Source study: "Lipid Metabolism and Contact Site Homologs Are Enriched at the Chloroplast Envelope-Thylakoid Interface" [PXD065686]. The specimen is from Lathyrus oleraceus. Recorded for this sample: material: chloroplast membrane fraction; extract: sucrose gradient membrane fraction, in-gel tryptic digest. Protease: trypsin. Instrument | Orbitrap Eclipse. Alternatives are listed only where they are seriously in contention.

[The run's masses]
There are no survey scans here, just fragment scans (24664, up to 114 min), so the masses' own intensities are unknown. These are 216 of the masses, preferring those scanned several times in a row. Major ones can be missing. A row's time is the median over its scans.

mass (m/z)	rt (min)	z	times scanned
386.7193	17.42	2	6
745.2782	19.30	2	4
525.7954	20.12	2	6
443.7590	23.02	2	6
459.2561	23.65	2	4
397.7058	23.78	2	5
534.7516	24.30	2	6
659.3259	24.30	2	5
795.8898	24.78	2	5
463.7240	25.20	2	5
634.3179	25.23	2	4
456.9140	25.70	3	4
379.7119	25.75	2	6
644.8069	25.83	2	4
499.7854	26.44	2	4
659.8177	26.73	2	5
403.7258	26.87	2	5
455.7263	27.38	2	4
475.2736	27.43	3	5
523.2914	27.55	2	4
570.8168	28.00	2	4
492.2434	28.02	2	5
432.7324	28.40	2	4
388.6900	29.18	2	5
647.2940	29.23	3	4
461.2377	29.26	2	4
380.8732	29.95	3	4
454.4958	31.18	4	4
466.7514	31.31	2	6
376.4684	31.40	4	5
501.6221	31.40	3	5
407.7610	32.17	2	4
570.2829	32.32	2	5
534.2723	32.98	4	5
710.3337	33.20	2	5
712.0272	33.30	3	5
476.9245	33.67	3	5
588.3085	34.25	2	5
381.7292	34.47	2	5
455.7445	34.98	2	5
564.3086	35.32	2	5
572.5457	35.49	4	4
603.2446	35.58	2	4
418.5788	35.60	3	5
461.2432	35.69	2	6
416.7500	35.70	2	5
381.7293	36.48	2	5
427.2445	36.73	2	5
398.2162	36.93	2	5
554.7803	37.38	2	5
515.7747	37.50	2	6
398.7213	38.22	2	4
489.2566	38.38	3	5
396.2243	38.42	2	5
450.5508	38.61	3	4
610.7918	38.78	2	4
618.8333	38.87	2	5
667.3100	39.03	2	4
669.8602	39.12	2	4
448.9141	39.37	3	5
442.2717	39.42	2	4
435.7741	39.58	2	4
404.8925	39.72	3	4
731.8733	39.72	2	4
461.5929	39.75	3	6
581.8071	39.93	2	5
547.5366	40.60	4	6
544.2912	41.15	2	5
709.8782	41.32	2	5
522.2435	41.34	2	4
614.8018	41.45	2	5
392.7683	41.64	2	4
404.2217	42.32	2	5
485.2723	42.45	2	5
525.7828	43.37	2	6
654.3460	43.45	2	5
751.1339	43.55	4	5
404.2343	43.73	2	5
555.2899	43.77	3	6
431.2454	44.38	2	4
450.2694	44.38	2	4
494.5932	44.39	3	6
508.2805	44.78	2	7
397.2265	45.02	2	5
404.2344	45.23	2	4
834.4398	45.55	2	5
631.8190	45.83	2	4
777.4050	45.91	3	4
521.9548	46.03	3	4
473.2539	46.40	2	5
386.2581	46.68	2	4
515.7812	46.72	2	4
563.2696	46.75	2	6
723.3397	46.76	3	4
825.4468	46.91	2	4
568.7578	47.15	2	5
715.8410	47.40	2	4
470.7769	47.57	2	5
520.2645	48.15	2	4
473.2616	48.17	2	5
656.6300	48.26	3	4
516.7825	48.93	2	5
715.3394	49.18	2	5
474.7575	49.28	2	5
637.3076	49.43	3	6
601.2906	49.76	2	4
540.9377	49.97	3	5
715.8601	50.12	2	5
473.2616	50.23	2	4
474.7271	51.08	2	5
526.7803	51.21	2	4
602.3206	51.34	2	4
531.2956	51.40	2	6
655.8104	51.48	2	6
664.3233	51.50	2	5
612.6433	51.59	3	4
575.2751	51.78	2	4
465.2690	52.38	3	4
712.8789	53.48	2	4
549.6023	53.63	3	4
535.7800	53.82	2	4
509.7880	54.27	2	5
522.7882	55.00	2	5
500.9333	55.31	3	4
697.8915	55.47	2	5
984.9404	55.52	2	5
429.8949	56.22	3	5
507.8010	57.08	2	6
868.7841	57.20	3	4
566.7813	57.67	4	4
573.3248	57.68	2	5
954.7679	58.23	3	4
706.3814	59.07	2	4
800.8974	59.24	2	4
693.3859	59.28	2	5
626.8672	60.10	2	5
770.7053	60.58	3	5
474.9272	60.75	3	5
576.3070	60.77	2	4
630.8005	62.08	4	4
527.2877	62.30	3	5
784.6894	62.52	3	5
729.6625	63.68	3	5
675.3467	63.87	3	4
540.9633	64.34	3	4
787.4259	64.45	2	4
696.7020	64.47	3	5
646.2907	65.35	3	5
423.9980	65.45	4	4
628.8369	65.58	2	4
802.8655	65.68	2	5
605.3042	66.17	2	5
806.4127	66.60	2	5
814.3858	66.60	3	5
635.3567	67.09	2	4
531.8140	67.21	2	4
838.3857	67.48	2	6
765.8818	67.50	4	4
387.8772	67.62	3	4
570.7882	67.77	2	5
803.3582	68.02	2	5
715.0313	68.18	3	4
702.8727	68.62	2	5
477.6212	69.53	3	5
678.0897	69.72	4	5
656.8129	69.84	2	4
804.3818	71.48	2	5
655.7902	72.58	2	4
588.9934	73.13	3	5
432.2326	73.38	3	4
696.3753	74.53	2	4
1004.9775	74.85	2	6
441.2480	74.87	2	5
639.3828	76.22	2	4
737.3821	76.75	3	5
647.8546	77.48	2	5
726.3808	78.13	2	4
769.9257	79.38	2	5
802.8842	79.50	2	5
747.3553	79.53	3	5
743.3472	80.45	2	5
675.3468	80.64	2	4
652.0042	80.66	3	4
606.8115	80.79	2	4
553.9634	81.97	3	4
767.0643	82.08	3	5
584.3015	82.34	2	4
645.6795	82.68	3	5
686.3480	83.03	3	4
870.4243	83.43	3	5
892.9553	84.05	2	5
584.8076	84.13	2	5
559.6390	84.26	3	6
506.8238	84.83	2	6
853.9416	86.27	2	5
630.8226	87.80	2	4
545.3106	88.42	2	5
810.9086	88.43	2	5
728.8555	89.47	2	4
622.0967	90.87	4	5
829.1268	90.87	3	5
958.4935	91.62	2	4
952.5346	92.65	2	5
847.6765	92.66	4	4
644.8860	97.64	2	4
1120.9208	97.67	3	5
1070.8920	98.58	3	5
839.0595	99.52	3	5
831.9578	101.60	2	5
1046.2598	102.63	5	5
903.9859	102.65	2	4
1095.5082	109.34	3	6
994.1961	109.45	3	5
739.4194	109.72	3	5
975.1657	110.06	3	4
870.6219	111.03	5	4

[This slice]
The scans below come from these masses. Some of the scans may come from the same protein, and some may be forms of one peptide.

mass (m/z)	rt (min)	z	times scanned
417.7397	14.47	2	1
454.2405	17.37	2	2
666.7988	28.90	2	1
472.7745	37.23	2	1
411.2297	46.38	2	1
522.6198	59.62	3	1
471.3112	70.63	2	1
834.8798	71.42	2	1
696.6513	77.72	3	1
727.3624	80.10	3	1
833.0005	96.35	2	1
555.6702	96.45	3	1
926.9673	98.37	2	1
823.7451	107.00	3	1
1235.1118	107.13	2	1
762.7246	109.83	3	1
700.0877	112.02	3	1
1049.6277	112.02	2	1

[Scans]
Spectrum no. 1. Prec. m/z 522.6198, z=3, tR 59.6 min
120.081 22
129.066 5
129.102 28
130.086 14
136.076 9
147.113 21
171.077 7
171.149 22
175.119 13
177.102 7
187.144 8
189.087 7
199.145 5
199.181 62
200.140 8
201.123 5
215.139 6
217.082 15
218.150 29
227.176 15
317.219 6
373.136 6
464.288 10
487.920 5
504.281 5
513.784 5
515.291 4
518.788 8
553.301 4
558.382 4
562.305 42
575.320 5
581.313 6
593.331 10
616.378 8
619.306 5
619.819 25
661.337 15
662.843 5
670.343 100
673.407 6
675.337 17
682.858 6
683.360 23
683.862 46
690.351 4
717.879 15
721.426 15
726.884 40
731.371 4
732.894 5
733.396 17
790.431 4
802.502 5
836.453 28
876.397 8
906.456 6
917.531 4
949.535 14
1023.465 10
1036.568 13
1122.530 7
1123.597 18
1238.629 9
Fragment matches:
m/z 147.113: y1
m/z 218.150: y2
m/z 317.219: y3
m/z 464.288: y4
m/z 593.331: y5
m/z 721.426: y6
m/z 836.453: y7
m/z 949.535: y8
m/z 1036.568: y9
m/z 518.788: y9++
m/z 1123.597: y10
m/z 562.305: y10++
m/z 1238.629: y11
m/z 619.819: y11++
m/z 670.343: y12++
m/z 726.884: y13++
m/z 227.176: b2
m/z 129.102: y1-H2O
m/z 130.086: y1-NH3
m/z 200.140: y2-H2O
m/z 201.123: y2-NH3
m/z 575.320: y5-H2O
m/z 553.301: y10-H2O++
m/z 661.337: y12-H2O++
m/z 717.879: y13-H2O++
m/z 199.181: a2
m/z 187.144: internal LT-CO
m/z 189.087: internal TD-CO
m/z 215.139: internal LT
m/z 217.082: internal TD
m/z 504.281: internal KEFV
m/z 120.081: Imm-F
Rank 1: ILTDSSLDKEFVAK (confidence 0.99)
Source protein: Puromycin-sensitive aminopeptidase (KIW84_070865, A0A9D4ZV57)

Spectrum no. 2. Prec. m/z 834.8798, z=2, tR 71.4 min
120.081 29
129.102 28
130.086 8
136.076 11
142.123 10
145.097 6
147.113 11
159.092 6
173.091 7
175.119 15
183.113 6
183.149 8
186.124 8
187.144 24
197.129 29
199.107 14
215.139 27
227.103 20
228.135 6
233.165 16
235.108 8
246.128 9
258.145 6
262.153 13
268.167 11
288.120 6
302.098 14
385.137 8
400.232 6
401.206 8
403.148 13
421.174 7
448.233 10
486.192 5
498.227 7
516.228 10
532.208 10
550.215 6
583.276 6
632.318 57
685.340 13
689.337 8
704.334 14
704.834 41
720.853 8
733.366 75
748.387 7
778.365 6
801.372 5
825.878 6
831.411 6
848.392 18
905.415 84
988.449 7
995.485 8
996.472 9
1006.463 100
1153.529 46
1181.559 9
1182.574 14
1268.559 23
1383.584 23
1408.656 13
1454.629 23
Fragment matches:
m/z 175.119: y1
m/z 262.153: y2
m/z 448.233: y3
m/z 632.318: y5
m/z 733.366: y6
m/z 848.392: y7
m/z 905.415: y8
m/z 1006.463: y9
m/z 1153.529: y10
m/z 1268.559: y11
m/z 1383.584: y12
m/z 1454.629: y13
m/z 215.139: b2
m/z 401.206: b4
m/z 516.228: b5
m/z 988.449: y9-H2O
m/z 197.129: b2-H2O
m/z 268.167: b3-H2O
m/z 498.227: b5-H2O
m/z 187.144: a2
m/z 825.878: p-H2O++
m/z 145.097: internal TA-CO
m/z 173.091: internal TA
m/z 199.107: internal TP
m/z 288.120: internal TAD
m/z 302.098: internal ADD
m/z 403.148: internal TADD
m/z 421.174: internal DFTG
m/z 120.081: Imm-F
m/z 159.092: Imm-W
Rank 1: LTADDFTGDTPSWSR (confidence 0.99)
Source protein: PRA1 family protein (KIW84_056754, A0A9D5ALK2)

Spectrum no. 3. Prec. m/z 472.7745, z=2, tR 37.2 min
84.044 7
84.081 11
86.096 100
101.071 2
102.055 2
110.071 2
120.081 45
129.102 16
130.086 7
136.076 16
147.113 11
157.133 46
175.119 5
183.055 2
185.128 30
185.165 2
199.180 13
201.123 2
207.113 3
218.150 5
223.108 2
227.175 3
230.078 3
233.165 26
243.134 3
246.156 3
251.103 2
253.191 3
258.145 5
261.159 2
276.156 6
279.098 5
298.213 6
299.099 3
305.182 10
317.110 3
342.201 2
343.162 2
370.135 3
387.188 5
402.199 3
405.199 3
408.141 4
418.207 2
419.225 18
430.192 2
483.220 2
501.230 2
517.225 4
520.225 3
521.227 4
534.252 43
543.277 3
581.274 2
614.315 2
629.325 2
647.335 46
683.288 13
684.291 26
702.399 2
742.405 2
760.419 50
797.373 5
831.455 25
Fragment matches:
m/z 147.113: y1
m/z 218.150: y2
m/z 305.182: y3
m/z 419.225: y4
m/z 534.252: y5
m/z 647.335: y6
m/z 760.419: y7
m/z 831.455: y8
m/z 185.128: b2
m/z 298.213: b3
m/z 129.102: y1-H2O
m/z 130.086: y1-NH3
m/z 201.123: y2-NH3
m/z 402.199: y4-NH3
m/z 517.225: y5-NH3
m/z 629.325: y6-H2O
m/z 742.405: y7-H2O
m/z 157.133: a2
m/z 199.180: internal LI-CO
m/z 227.175: internal LI
m/z 230.078: internal DN
m/z 299.099: internal DNS-H2O
m/z 317.110: internal DNS
m/z 342.201: internal LID
m/z 343.162: internal IDN
m/z 430.192: internal IDNS
m/z 84.081: Imm-K-NH3
m/z 86.096: Imm-L/I
Rank 1: LALIDNSAK (confidence 0.99)
Source protein: ABC transporter B family member 29, chloroplastic (KIW84_062233, A0A9D4W4J0)

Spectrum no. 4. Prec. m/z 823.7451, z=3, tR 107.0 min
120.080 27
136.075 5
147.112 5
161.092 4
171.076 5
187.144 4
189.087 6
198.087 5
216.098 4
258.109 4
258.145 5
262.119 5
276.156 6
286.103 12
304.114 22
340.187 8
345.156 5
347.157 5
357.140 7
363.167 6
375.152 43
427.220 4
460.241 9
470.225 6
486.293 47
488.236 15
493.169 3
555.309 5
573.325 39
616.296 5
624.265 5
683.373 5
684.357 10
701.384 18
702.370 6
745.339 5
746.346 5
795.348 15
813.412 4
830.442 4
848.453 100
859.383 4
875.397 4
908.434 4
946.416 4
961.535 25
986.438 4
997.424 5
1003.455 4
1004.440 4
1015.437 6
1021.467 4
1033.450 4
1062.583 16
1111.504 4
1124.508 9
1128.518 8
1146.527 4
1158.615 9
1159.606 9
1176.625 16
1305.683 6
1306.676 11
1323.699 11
Fragment matches:
m/z 147.112: y1
m/z 276.156: y2
m/z 486.293: y4
m/z 573.325: y5
m/z 701.384: y6
m/z 848.453: y7
m/z 961.535: y8
m/z 1062.583: y9
m/z 1176.625: y10
m/z 1323.699: y11
m/z 189.087: b2
m/z 304.114: b3
m/z 375.152: b4
m/z 488.236: b5
m/z 616.296: b6
m/z 745.339: b7
m/z 859.383: b8
m/z 946.416: b9
m/z 1033.450: b10
m/z 1146.527: b11
m/z 258.145: y2-H2O
m/z 555.309: y5-H2O
m/z 683.373: y6-H2O
m/z 684.357: y6-NH3
m/z 830.442: y7-H2O
m/z 1158.615: y10-H2O
m/z 1159.606: y10-NH3
m/z 1305.683: y11-H2O
m/z 1306.676: y11-NH3
m/z 171.076: b2-H2O
m/z 286.103: b3-H2O
m/z 357.140: b4-H2O
m/z 470.225: b5-H2O
m/z 1015.437: b10-H2O
m/z 1128.518: b11-H2O
m/z 161.092: a2
m/z 347.157: a4
m/z 460.241: a5
m/z 198.087: internal NT-H2O
m/z 216.098: internal NT
m/z 258.109: internal QE
m/z 262.119: internal FN
m/z 340.187: internal PLE
m/z 345.156: internal FNT-H2O
m/z 363.167: internal FNT
m/z 427.220: internal SPLE
m/z 120.080: Imm-F
Rank 1: STDAIQENSSLFNTIFQSPLEK (confidence 0.99)
Source protein: Chalcone-flavonone isomerase family protein (KIW84_010063, A0A9D5BDS0)

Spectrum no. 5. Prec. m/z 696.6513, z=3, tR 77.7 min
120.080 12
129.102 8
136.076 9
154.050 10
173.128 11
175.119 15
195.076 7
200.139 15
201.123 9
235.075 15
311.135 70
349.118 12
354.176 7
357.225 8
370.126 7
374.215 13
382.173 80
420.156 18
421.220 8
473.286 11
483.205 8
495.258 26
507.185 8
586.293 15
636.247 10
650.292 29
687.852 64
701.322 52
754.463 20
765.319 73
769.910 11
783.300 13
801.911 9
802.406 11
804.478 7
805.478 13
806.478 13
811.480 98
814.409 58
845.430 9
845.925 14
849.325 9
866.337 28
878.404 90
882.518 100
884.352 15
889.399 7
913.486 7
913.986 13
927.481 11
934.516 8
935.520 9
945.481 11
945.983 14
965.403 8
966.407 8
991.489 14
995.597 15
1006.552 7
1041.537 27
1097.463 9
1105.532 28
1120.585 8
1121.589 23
Fragment matches:
m/z 175.119: y1
m/z 421.220: y3
m/z 650.292: y5
m/z 765.319: y6
m/z 878.404: y7
m/z 991.489: y8
m/z 1105.532: y9
m/z 235.075: b2
m/z 349.118: b3
m/z 420.156: b4
m/z 507.185: b5
m/z 783.300: b7
m/z 884.352: b8
m/z 1097.463: b10
m/z 357.225: y3-CH4SO
m/z 586.293: y5-CH4SO
m/z 701.322: y6-CH4SO
m/z 814.409: y7-CH4SO
m/z 1041.537: y9-CH4SO
m/z 636.247: b6-H2O
m/z 866.337: b8-H2O
m/z 965.403: b9-H2O
m/z 120.080: Imm-F
m/z 966.407: b9-H2O isotope
Rank 1: SM[+15.9949]NASFETVNILDNDM[+15.9949]VR (confidence 0.99)
Source protein: Monothiol glutaredoxin-S14 (KIW84_033446, A0A9D4XWX3)
Likely co-fragmented peptide: QAQALAGGPLIQAR, charge 2, m/z 697.40; its peaks: y3 374.215, y7 754.463, y8 811.480, y9 882.518, y10 995.597

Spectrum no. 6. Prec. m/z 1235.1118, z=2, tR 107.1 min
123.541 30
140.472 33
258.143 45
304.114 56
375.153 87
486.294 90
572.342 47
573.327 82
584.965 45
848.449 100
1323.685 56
The same neutral mass as scan 4, at another charge and at about the same time. Shared peaks include that scan's b3, b4, y4, y5, y7 and y11.
Fragment matches:
m/z 486.294: y4
m/z 573.327: y5
m/z 848.449: y7
m/z 1323.685: y11
m/z 304.114: b3
m/z 375.153: b4
m/z 258.143: y2-H2O
Rank 1: STDAIQENSSLFNTIFQSPLEK (confidence 0.90)
Source protein: Chalcone-flavonone isomerase family protein (KIW84_010063, A0A9D5BDS0)

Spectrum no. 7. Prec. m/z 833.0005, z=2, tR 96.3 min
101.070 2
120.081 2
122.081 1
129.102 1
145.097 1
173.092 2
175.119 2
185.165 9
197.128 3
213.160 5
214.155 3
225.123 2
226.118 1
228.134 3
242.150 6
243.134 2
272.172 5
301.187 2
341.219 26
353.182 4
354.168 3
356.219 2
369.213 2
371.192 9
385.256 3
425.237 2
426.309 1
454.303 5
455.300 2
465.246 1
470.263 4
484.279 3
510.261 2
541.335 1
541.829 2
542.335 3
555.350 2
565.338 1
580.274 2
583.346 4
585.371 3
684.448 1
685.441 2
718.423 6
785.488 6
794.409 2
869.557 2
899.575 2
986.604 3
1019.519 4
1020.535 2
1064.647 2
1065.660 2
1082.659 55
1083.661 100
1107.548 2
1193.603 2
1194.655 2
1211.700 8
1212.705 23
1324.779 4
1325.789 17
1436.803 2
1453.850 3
Fragment matches:
m/z 175.119: y1
m/z 272.172: y2
m/z 385.256: y3
m/z 585.371: y5
m/z 684.448: y6
m/z 785.488: y7
m/z 1082.659: y10
m/z 541.829: y10++
m/z 1211.700: y11
m/z 1324.779: y12
m/z 213.160: b2
m/z 341.219: b3
m/z 454.303: b4
m/z 583.346: b5
m/z 1064.647: y10-H2O
m/z 565.338: b5-H2O
m/z 185.165: a2
m/z 426.309: a4
m/z 555.350: a5
m/z 353.182: internal QLE-H2O
m/z 371.192: internal QLE
m/z 470.263: internal VQLE
m/z 101.070: Imm-Q
Rank 1: LVQLEPSLTVSILPR (confidence 0.99)
Source protein: Plastidal glycolate/glycerate translocator 1 (KIW84_043311, A0A9D4XEV5)

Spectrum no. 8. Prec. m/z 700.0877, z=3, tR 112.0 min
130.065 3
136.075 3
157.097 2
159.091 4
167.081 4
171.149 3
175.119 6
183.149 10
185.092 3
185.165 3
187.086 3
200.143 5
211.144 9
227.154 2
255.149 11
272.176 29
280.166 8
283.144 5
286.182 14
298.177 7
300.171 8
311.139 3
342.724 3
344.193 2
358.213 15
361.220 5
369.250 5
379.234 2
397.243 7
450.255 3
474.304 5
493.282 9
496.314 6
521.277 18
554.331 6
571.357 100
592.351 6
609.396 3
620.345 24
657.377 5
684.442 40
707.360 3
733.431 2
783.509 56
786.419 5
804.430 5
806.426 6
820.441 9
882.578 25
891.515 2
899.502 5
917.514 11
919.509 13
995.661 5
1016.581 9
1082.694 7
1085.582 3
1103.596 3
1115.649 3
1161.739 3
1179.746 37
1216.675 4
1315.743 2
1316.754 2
Fragment matches:
m/z 175.119: y1
m/z 361.220: y3
m/z 474.304: y4
m/z 571.357: y5
m/z 286.182: y5++
m/z 684.442: y6
m/z 342.724: y6++
m/z 783.509: y7
m/z 882.578: y8
m/z 995.661: y9
m/z 1082.694: y10
m/z 1179.746: y11
m/z 300.171: b2
m/z 657.377: b5
m/z 820.441: b6
m/z 919.509: b7
m/z 1103.596: b9
m/z 1216.675: b10
m/z 1315.743: b11
m/z 344.193: y3-NH3
m/z 554.331: y5-NH3
m/z 1161.739: y11-H2O
m/z 1085.582: b9-H2O
m/z 272.176: a2
m/z 891.515: a7
m/z 157.097: internal PS-CO
m/z 167.081: internal PS-H2O
m/z 183.149: internal LP-CO
m/z 185.092: internal PS
m/z 211.144: internal LP
m/z 280.166: internal PSL-H2O
m/z 283.144: internal FY-CO
m/z 298.177: internal PSL
m/z 311.139: internal FY
m/z 358.213: internal PLF
m/z 397.243: internal VPSL
m/z 496.314: internal PSLVV
m/z 521.277: internal PLFY
m/z 609.396: internal PSLVVL
m/z 620.345: internal PLFYV
m/z 136.075: Imm-Y
m/z 159.091: Imm-W
m/z 1316.754: b11 isotope
Rank 1: WLPLFYVPSLVVLPLSVR (confidence 0.99)
Source protein: Plastidal glycolate/glycerate translocator 1 (KIW84_043311, A0A9D4XEV5)

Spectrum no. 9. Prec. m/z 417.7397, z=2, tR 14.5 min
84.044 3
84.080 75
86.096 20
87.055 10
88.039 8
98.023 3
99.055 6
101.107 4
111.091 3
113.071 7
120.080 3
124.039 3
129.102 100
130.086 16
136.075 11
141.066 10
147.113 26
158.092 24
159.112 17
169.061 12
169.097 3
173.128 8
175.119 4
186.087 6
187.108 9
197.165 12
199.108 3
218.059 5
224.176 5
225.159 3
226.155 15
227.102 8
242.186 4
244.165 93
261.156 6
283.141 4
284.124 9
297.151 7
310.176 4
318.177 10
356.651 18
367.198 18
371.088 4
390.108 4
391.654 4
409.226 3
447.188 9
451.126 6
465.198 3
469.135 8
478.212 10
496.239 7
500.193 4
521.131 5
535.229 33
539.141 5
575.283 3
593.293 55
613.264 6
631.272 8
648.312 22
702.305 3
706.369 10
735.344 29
Fragment matches:
m/z 147.113: y1
m/z 310.176: y2
m/z 367.198: y3
m/z 496.239: y4
m/z 593.293: y5
m/z 297.151: y5++
m/z 242.186: b2
m/z 129.102: y1-H2O
m/z 130.086: y1-NH3
m/z 575.283: y5-H2O
m/z 224.176: b2-H2O
m/z 225.159: b2-NH3
m/z 101.107: a1
m/z 409.226: p-NH3++
m/z 284.124: internal PEG
m/z 447.188: internal PEGY
m/z 84.044: Imm-E-H2O
m/z 84.080: Imm-K-NH3
m/z 86.096: Imm-L/I
m/z 136.075: Imm-Y
Rank 1: KLPEGYK (confidence 0.99)
Source protein: ABC transporter B family member 29, chloroplastic (KIW84_062233, A0A9D4W4J0)
Likely co-fragmented peptide: VSLGC[+57.0215]GNK, charge 2, m/z 417.71; its peaks: b2 187.108, y2 261.156, y3 318.177, y5 535.229, y6 648.312, y7 735.344

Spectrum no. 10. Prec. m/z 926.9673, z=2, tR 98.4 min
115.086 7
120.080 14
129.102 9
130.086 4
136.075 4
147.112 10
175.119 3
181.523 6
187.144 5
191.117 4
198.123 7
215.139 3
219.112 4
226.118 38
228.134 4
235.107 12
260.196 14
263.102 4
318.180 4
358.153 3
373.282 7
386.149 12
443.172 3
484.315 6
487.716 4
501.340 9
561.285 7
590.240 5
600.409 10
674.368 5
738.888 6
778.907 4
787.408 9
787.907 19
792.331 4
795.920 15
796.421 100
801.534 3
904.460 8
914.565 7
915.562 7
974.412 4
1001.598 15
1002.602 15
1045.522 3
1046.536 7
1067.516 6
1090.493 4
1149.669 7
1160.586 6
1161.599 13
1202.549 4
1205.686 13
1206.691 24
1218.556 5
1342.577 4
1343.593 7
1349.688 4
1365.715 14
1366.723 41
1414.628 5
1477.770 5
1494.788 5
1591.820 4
Fragment matches:
m/z 147.112: y1
m/z 260.196: y2
m/z 373.282: y3
m/z 501.340: y4
m/z 600.409: y5
m/z 914.565: y8
m/z 1001.598: y9
m/z 1205.686: y11
m/z 1365.715: y12
m/z 795.920: y14++
m/z 263.102: b2
m/z 129.102: y1-H2O
m/z 130.086: y1-NH3
m/z 484.315: y4-NH3
m/z 738.888: y13-NH3++
m/z 787.408: y14-NH3++
m/z 235.107: a2
m/z 386.149: internal PQC[+57.0215]
m/z 443.172: internal PQC[+57.0215]G
m/z 590.240: internal PQC[+57.0215]GF
m/z 120.080: Imm-F
m/z 915.562: y8 isotope
m/z 1002.602: y9 isotope
Rank 1: DFPQC[+57.0215]GFSNTVVQILK (confidence 0.99)
Source protein: Monothiol glutaredoxin-S14 (KIW84_033446, A0A9D4XWX3)

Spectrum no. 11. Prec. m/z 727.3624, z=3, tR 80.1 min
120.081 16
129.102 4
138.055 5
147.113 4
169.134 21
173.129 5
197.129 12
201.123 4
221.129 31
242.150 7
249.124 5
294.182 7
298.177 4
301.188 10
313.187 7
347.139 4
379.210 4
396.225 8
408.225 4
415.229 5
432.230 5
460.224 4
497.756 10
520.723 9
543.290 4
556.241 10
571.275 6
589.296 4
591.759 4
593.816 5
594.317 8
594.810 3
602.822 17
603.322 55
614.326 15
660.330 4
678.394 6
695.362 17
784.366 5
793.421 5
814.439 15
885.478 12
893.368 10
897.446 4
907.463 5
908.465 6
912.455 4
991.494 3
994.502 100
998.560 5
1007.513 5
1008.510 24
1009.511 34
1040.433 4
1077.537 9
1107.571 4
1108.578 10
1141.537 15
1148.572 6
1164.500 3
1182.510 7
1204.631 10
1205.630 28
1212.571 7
Fragment matches:
m/z 147.113: y1
m/z 301.188: y3
m/z 415.229: y4
m/z 543.290: y5
m/z 614.326: y6
m/z 814.439: y8
m/z 885.478: y9
m/z 998.560: y10
m/z 893.368: b8
m/z 1040.433: b9
m/z 1182.510: b11
m/z 129.102: y1-H2O
m/z 1164.500: b11-H2O
m/z 120.081: Imm-F
Rank 1: TATNM[+15.9949]TEQFAALASIAQNPGK (confidence 0.99)
Source protein: Puromycin-sensitive aminopeptidase (KIW84_070865, A0A9D4ZV57)

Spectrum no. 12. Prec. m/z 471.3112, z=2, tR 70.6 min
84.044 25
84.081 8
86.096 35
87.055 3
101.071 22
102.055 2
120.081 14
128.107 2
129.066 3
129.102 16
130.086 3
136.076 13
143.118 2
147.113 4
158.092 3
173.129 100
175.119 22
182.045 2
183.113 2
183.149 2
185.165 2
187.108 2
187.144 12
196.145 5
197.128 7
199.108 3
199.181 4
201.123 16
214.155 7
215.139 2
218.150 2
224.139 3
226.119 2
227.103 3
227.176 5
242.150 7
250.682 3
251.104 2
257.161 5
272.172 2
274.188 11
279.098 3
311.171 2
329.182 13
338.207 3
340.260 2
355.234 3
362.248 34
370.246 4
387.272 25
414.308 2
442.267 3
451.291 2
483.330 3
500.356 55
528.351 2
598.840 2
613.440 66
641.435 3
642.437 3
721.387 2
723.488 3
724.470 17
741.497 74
Fragment matches:
m/z 175.119: y1
m/z 274.188: y2
m/z 387.272: y3
m/z 500.356: y4
m/z 250.682: y4++
m/z 613.440: y5
m/z 741.497: y6
m/z 201.123: b2
m/z 329.182: b3
m/z 442.267: b4
m/z 158.092: y1-NH3
m/z 257.161: y2-NH3
m/z 370.246: y3-NH3
m/z 483.330: y4-NH3
m/z 724.470: y6-NH3
m/z 183.113: b2-H2O
m/z 311.171: b3-H2O
m/z 173.129: a2
m/z 199.181: internal II-CO
m/z 214.155: internal LQ-CO
m/z 227.176: internal II
m/z 242.150: internal LQ
m/z 340.260: internal IIL
m/z 355.234: internal LQI
m/z 84.044: Imm-Q-NH3
m/z 86.096: Imm-L/I
m/z 101.071: Imm-Q
Rank 1: SLQIILVR (confidence 0.99)
Source protein: Chalcone-flavonone isomerase family protein (KIW84_010063, A0A9D5BDS0)

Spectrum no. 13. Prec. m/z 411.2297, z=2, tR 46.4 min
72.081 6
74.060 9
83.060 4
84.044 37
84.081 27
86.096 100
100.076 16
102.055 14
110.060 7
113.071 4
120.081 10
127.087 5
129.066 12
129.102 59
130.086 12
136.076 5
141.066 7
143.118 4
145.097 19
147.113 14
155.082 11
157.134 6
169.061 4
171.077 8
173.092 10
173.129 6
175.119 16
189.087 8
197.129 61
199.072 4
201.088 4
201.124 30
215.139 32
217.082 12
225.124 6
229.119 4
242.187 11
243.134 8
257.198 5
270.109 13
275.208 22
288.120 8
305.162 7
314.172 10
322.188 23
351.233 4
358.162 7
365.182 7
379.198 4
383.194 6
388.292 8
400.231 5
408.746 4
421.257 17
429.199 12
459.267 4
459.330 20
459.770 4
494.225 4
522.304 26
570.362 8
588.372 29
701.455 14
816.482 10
Fragment matches:
m/z 175.119: y1
m/z 322.188: y2
m/z 421.257: y3
m/z 522.304: y4
m/z 305.162: y2-NH3
m/z 169.061: b2-H2O
m/z 383.194: b4-H2O
m/z 102.055: a1
m/z 72.081: Imm-V
m/z 74.060: Imm-T
m/z 84.044: Imm-E-H2O
m/z 86.096: Imm-L/I
m/z 120.081: Imm-F
Rank 1: EGLTVFR (confidence 0.95)
Source protein: Puromycin-sensitive aminopeptidase (KIW84_070865, A0A9D4ZV57)
Likely co-fragmented peptide: ELATDIEALKK, charge 3, m/z 410.90; its peaks: y1 147.113, b2 243.134, y2 275.208, b3 314.172, y3 388.292, y4 459.330, y5 588.372, y6 701.455, y7 816.482

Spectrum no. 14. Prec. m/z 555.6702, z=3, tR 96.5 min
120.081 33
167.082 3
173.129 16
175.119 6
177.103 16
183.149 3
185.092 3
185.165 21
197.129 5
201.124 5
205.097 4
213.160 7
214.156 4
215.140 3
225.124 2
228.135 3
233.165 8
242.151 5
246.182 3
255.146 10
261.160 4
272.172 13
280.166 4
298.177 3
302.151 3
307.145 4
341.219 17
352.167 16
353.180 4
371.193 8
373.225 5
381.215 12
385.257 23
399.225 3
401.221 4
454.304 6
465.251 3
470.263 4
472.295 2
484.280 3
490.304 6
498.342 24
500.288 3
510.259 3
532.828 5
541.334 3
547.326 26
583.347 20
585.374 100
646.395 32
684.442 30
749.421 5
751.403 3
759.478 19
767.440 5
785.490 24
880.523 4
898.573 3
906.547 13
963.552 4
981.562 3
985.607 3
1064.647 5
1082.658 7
The same neutral mass as scan 7, at another charge and at about the same time. Shared peaks include that scan's b5, y1, y2, y3, y5, y6, y7 and y10.
Fragment matches:
m/z 175.119: y1
m/z 272.172: y2
m/z 385.257: y3
m/z 498.342: y4
m/z 585.374: y5
m/z 684.442: y6
m/z 785.490: y7
m/z 898.573: y8
m/z 985.607: y9
m/z 1082.658: y10
m/z 213.160: b2
m/z 341.219: b3
m/z 454.304: b4
m/z 583.347: b5
m/z 767.440: b7
m/z 880.523: b8
m/z 981.562: b9
m/z 255.146: y2-NH3
m/z 1064.647: y10-H2O
m/z 532.828: y10-H2O++
m/z 749.421: b7-H2O
m/z 963.552: b9-H2O
m/z 185.165: a2
m/z 167.082: internal PS-H2O
m/z 173.129: internal SL-CO
m/z 185.092: internal PS
m/z 197.129: internal LT-H2O
m/z 201.124: internal SL
m/z 214.156: internal QL-CO
m/z 215.140: internal LT
m/z 228.135: internal VQ
m/z 242.151: internal QL
m/z 280.166: internal PSL-H2O
m/z 298.177: internal PSL
m/z 353.180: internal QLE-H2O
m/z 371.193: internal QLE
m/z 399.225: internal PSLT
m/z 470.263: internal VQLE
Rank 1: LVQLEPSLTVSILPR (confidence 0.99)
Source protein: Plastidal glycolate/glycerate translocator 1 (KIW84_043311, A0A9D4XEV5)

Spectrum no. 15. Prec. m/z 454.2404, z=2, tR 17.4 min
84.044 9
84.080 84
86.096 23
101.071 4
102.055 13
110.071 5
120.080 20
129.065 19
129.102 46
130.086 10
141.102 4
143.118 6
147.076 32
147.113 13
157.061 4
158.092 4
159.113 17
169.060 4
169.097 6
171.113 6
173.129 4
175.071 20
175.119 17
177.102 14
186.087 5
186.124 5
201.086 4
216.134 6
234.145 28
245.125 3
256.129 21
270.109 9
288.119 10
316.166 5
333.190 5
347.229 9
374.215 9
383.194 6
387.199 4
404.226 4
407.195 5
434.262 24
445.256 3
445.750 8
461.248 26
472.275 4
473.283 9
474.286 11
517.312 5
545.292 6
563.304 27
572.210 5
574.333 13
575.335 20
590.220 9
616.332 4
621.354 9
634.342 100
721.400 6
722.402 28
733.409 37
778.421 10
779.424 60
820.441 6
Fragment matches:
m/z 147.113: y1
m/z 234.145: y2
m/z 347.229: y3
m/z 434.262: y4
m/z 563.304: y5
m/z 634.342: y6
m/z 733.409: y7
m/z 820.441: y8
m/z 175.071: b2
m/z 129.102: y1-H2O
m/z 130.086: y1-NH3
m/z 216.134: y2-H2O
m/z 545.292: y5-H2O
m/z 616.332: y6-H2O
m/z 157.061: b2-H2O
m/z 256.129: b3-H2O
m/z 147.076: a2
m/z 270.109: internal AES-H2O
m/z 288.119: internal AES
m/z 84.044: Imm-E-H2O
m/z 84.080: Imm-K-NH3
m/z 86.096: Imm-L/I
m/z 102.055: Imm-E
Rank 1: SSVAESLSK (confidence 0.99)
Source protein: Chalcone-flavonone isomerase family protein (KIW84_010063, A0A9D5BDS0)
Likely co-fragmented peptide: KGFIGAASR, charge 2, m/z 453.76; its peaks: y1 175.119, b2 186.124, b3 333.190, y4 404.226, y5 461.248, b6 574.333, y7 721.400, y8 778.421

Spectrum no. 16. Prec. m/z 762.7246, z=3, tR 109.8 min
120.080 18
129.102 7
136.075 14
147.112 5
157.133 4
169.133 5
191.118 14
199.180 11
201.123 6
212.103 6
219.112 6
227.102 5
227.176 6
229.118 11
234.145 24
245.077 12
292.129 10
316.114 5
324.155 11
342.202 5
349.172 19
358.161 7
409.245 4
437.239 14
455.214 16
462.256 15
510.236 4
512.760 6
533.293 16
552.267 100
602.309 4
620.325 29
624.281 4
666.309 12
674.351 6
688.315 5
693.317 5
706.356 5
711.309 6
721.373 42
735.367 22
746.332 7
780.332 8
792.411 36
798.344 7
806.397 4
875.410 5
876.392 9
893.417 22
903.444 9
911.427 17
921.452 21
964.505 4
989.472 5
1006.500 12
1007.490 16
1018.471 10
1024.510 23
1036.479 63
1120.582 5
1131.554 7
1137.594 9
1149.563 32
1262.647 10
Fragment matches:
m/z 147.112: y1
m/z 234.145: y2
m/z 349.172: y3
m/z 462.256: y4
m/z 533.293: y5
m/z 620.325: y6
m/z 721.373: y7
m/z 792.411: y8
m/z 921.452: y9
m/z 1036.479: y10
m/z 1149.563: y11
m/z 1262.647: y12
m/z 219.112: b2
m/z 510.236: b4
m/z 624.281: b5
m/z 711.309: b6
m/z 798.344: b7
m/z 911.427: b8
m/z 1024.510: b9
m/z 1137.594: b10
m/z 129.102: y1-H2O
m/z 602.309: y6-H2O
m/z 903.444: y9-H2O
m/z 1018.471: y10-H2O
m/z 1131.554: y11-H2O
m/z 780.332: b7-H2O
m/z 893.417: b8-H2O
m/z 1006.500: b9-H2O
m/z 1007.490: b9-NH3
m/z 191.118: a2
m/z 199.180: internal IL-CO
m/z 201.123: internal SI
m/z 227.176: internal IL
m/z 229.118: internal LD
m/z 245.077: internal DE
m/z 292.129: internal YQ
m/z 316.114: internal DEA
m/z 342.202: internal ILD
m/z 358.161: internal LDE
m/z 120.080: Imm-F
m/z 136.075: Imm-Y
Rank 1: AFYQNSSILILDEATSALDSK (confidence 0.99)
Source protein: ABC transporter B family member 29, chloroplastic (KIW84_062233, A0A9D4W4J0)

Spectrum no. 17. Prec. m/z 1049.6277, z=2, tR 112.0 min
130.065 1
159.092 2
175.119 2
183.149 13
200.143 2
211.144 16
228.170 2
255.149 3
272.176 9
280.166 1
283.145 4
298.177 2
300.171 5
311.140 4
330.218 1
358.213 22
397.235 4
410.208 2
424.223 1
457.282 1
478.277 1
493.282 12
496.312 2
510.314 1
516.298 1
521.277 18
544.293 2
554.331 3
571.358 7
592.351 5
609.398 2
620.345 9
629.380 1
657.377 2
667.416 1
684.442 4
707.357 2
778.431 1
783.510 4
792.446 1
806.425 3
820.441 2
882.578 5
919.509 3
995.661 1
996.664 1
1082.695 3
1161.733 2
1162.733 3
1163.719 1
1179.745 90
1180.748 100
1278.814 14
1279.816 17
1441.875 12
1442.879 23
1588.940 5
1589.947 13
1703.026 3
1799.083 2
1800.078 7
The same neutral mass as scan 8, at another charge and at about the same time. Recurring here: scan 8's y1, y5, y6, y7, y8, y9, y10 and y11.
Fragment matches:
m/z 175.119: y1
m/z 571.358: y5
m/z 684.442: y6
m/z 783.510: y7
m/z 882.578: y8
m/z 995.661: y9
m/z 1082.695: y10
m/z 1179.745: y11
m/z 1278.814: y12
m/z 1441.875: y13
m/z 1588.940: y14
m/z 1799.083: y16
m/z 300.171: b2
m/z 657.377: b5
m/z 820.441: b6
m/z 919.509: b7
m/z 457.282: y4-NH3
m/z 554.331: y5-NH3
m/z 667.416: y6-NH3
m/z 1161.733: y11-H2O
m/z 272.176: a2
m/z 629.380: a5
m/z 792.446: a6
m/z 280.166: internal PSL-H2O
m/z 298.177: internal PSL
m/z 358.213: internal PLF
m/z 410.208: internal FYV
m/z 424.223: internal LFY
m/z 496.312: internal PSLVV
m/z 521.277: internal PLFY
m/z 609.398: internal PSLVVL
m/z 620.345: internal PLFYV
m/z 159.092: Imm-W
m/z 996.664: y9 isotope
m/z 1180.748: y11 isotope
m/z 1279.816: y12 isotope
Rank 1: WLPLFYVPSLVVLPLSVR (confidence 0.99)
Source protein: Plastidal glycolate/glycerate translocator 1 (KIW84_043311, A0A9D4XEV5)

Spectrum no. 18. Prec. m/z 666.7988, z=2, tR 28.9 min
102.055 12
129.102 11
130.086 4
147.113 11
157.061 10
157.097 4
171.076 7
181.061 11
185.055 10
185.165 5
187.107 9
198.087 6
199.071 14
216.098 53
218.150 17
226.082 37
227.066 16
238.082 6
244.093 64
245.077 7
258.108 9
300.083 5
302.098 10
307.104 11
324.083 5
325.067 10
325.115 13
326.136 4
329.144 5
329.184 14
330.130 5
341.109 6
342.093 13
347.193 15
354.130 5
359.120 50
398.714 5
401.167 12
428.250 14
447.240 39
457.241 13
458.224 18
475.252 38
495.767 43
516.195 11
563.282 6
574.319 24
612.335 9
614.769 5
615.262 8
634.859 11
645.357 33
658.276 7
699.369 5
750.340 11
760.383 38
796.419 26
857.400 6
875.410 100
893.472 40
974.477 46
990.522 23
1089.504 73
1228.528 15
Fragment matches:
m/z 147.113: y1
m/z 218.150: y2
m/z 347.193: y3
m/z 475.252: y4
m/z 574.319: y5
m/z 645.357: y6
m/z 760.383: y7
m/z 875.410: y8
m/z 974.477: y9
m/z 1089.504: y10
m/z 244.093: b2
m/z 359.120: b3
m/z 129.102: y1-H2O
m/z 130.086: y1-NH3
m/z 329.184: y3-H2O
m/z 457.241: y4-H2O
m/z 458.224: y4-NH3
m/z 857.400: y8-H2O
m/z 226.082: b2-H2O
m/z 227.066: b2-NH3
m/z 341.109: b3-H2O
m/z 342.093: b3-NH3
m/z 216.098: a2
m/z 245.077: internal ED
m/z 258.108: internal QE
m/z 302.098: internal DDA
m/z 329.144: internal QEA
m/z 330.130: internal DVD
m/z 401.167: internal VDDA
m/z 102.055: Imm-E
Rank 1: NEDVDDAVQEAK (confidence 0.99)
Source protein: Plastid division protein PDV1 (KIW84_061109, A0A9D4W4S0)

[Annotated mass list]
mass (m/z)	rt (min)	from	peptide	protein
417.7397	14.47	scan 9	KLPEGYK	ABC transporter B family member 29, chloroplastic (A0A9D4W4J0)
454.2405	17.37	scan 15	SSVAESLSK	Chalcone-flavonone isomerase family protein (A0A9D5BDS0)
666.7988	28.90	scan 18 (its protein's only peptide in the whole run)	NEDVDDAVQEAK	Plastid division protein PDV1 (A0A9D4W4S0) (rests on one peptide)
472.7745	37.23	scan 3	LALIDNSAK	ABC transporter B family member 29, chloroplastic (A0A9D4W4J0)
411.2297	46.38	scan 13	EGLTVFR	Puromycin-sensitive aminopeptidase (A0A9D4ZV57)
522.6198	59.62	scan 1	ILTDSSLDKEFVAK	Puromycin-sensitive aminopeptidase (A0A9D4ZV57)
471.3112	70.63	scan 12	SLQIILVR	Chalcone-flavonone isomerase family protein (A0A9D5BDS0)
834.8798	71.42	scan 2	LTADDFTGDTPSWSR	PRA1 family protein (A0A9D5ALK2)
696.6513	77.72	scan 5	SM[+15.9949]NASFETVNILDNDM[+15.9949]VR	Monothiol glutaredoxin-S14 (A0A9D4XWX3)
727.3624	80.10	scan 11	TATNM[+15.9949]TEQFAALASIAQNPGK	Puromycin-sensitive aminopeptidase (A0A9D4ZV57)
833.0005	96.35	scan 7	LVQLEPSLTVSILPR	Plastidal glycolate/glycerate translocator 1 (A0A9D4XEV5)
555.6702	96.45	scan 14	LVQLEPSLTVSILPR	Plastidal glycolate/glycerate translocator 1 (A0A9D4XEV5)
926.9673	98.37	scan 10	DFPQC[+57.0215]GFSNTVVQILK	Monothiol glutaredoxin-S14 (A0A9D4XWX3)
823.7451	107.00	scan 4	STDAIQENSSLFNTIFQSPLEK	Chalcone-flavonone isomerase family protein (A0A9D5BDS0)
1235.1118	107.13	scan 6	STDAIQENSSLFNTIFQSPLEK	Chalcone-flavonone isomerase family protein (A0A9D5BDS0)
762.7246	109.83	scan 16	AFYQNSSILILDEATSALDSK	ABC transporter B family member 29, chloroplastic (A0A9D4W4J0)
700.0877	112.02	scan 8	WLPLFYVPSLVVLPLSVR	Plastidal glycolate/glycerate translocator 1 (A0A9D4XEV5)
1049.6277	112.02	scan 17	WLPLFYVPSLVVLPLSVR	Plastidal glycolate/glycerate translocator 1 (A0A9D4XEV5)

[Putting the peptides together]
- Scans 1, 11 and 13: 3 peptides of Puromycin-sensitive aminopeptidase (KIW84_070865, A0A9D4ZV57). These scans cover residues 417-423, 712-725 and 817-837 of its 981 residues.
- Scans 3, 9 and 16: 3 peptides of ABC transporter B family member 29, chloroplastic (KIW84_062233, A0A9D4W4J0). These scans cover residues 269-277, 503-509 and 532-552 of its 617 residues.
- Scans 4, 6, 12 and 15: 3 peptides of Chalcone-flavonone isomerase family protein (KIW84_010063, A0A9D5BDS0). These scans cover residues 141-170 and 270-278 of its 281 residues.
- Scans 5 and 10: 2 peptides of Monothiol glutaredoxin-S14 (KIW84_033446, A0A9D4XWX3). These scans cover residues 99-132 of its 179 residues.
- Scans 7, 8, 14 and 17: 2 peptides of Plastidal glycolate/glycerate translocator 1 (KIW84_043311, A0A9D4XEV5). These scans cover residues 161-178 and 385-399 of its 507 residues.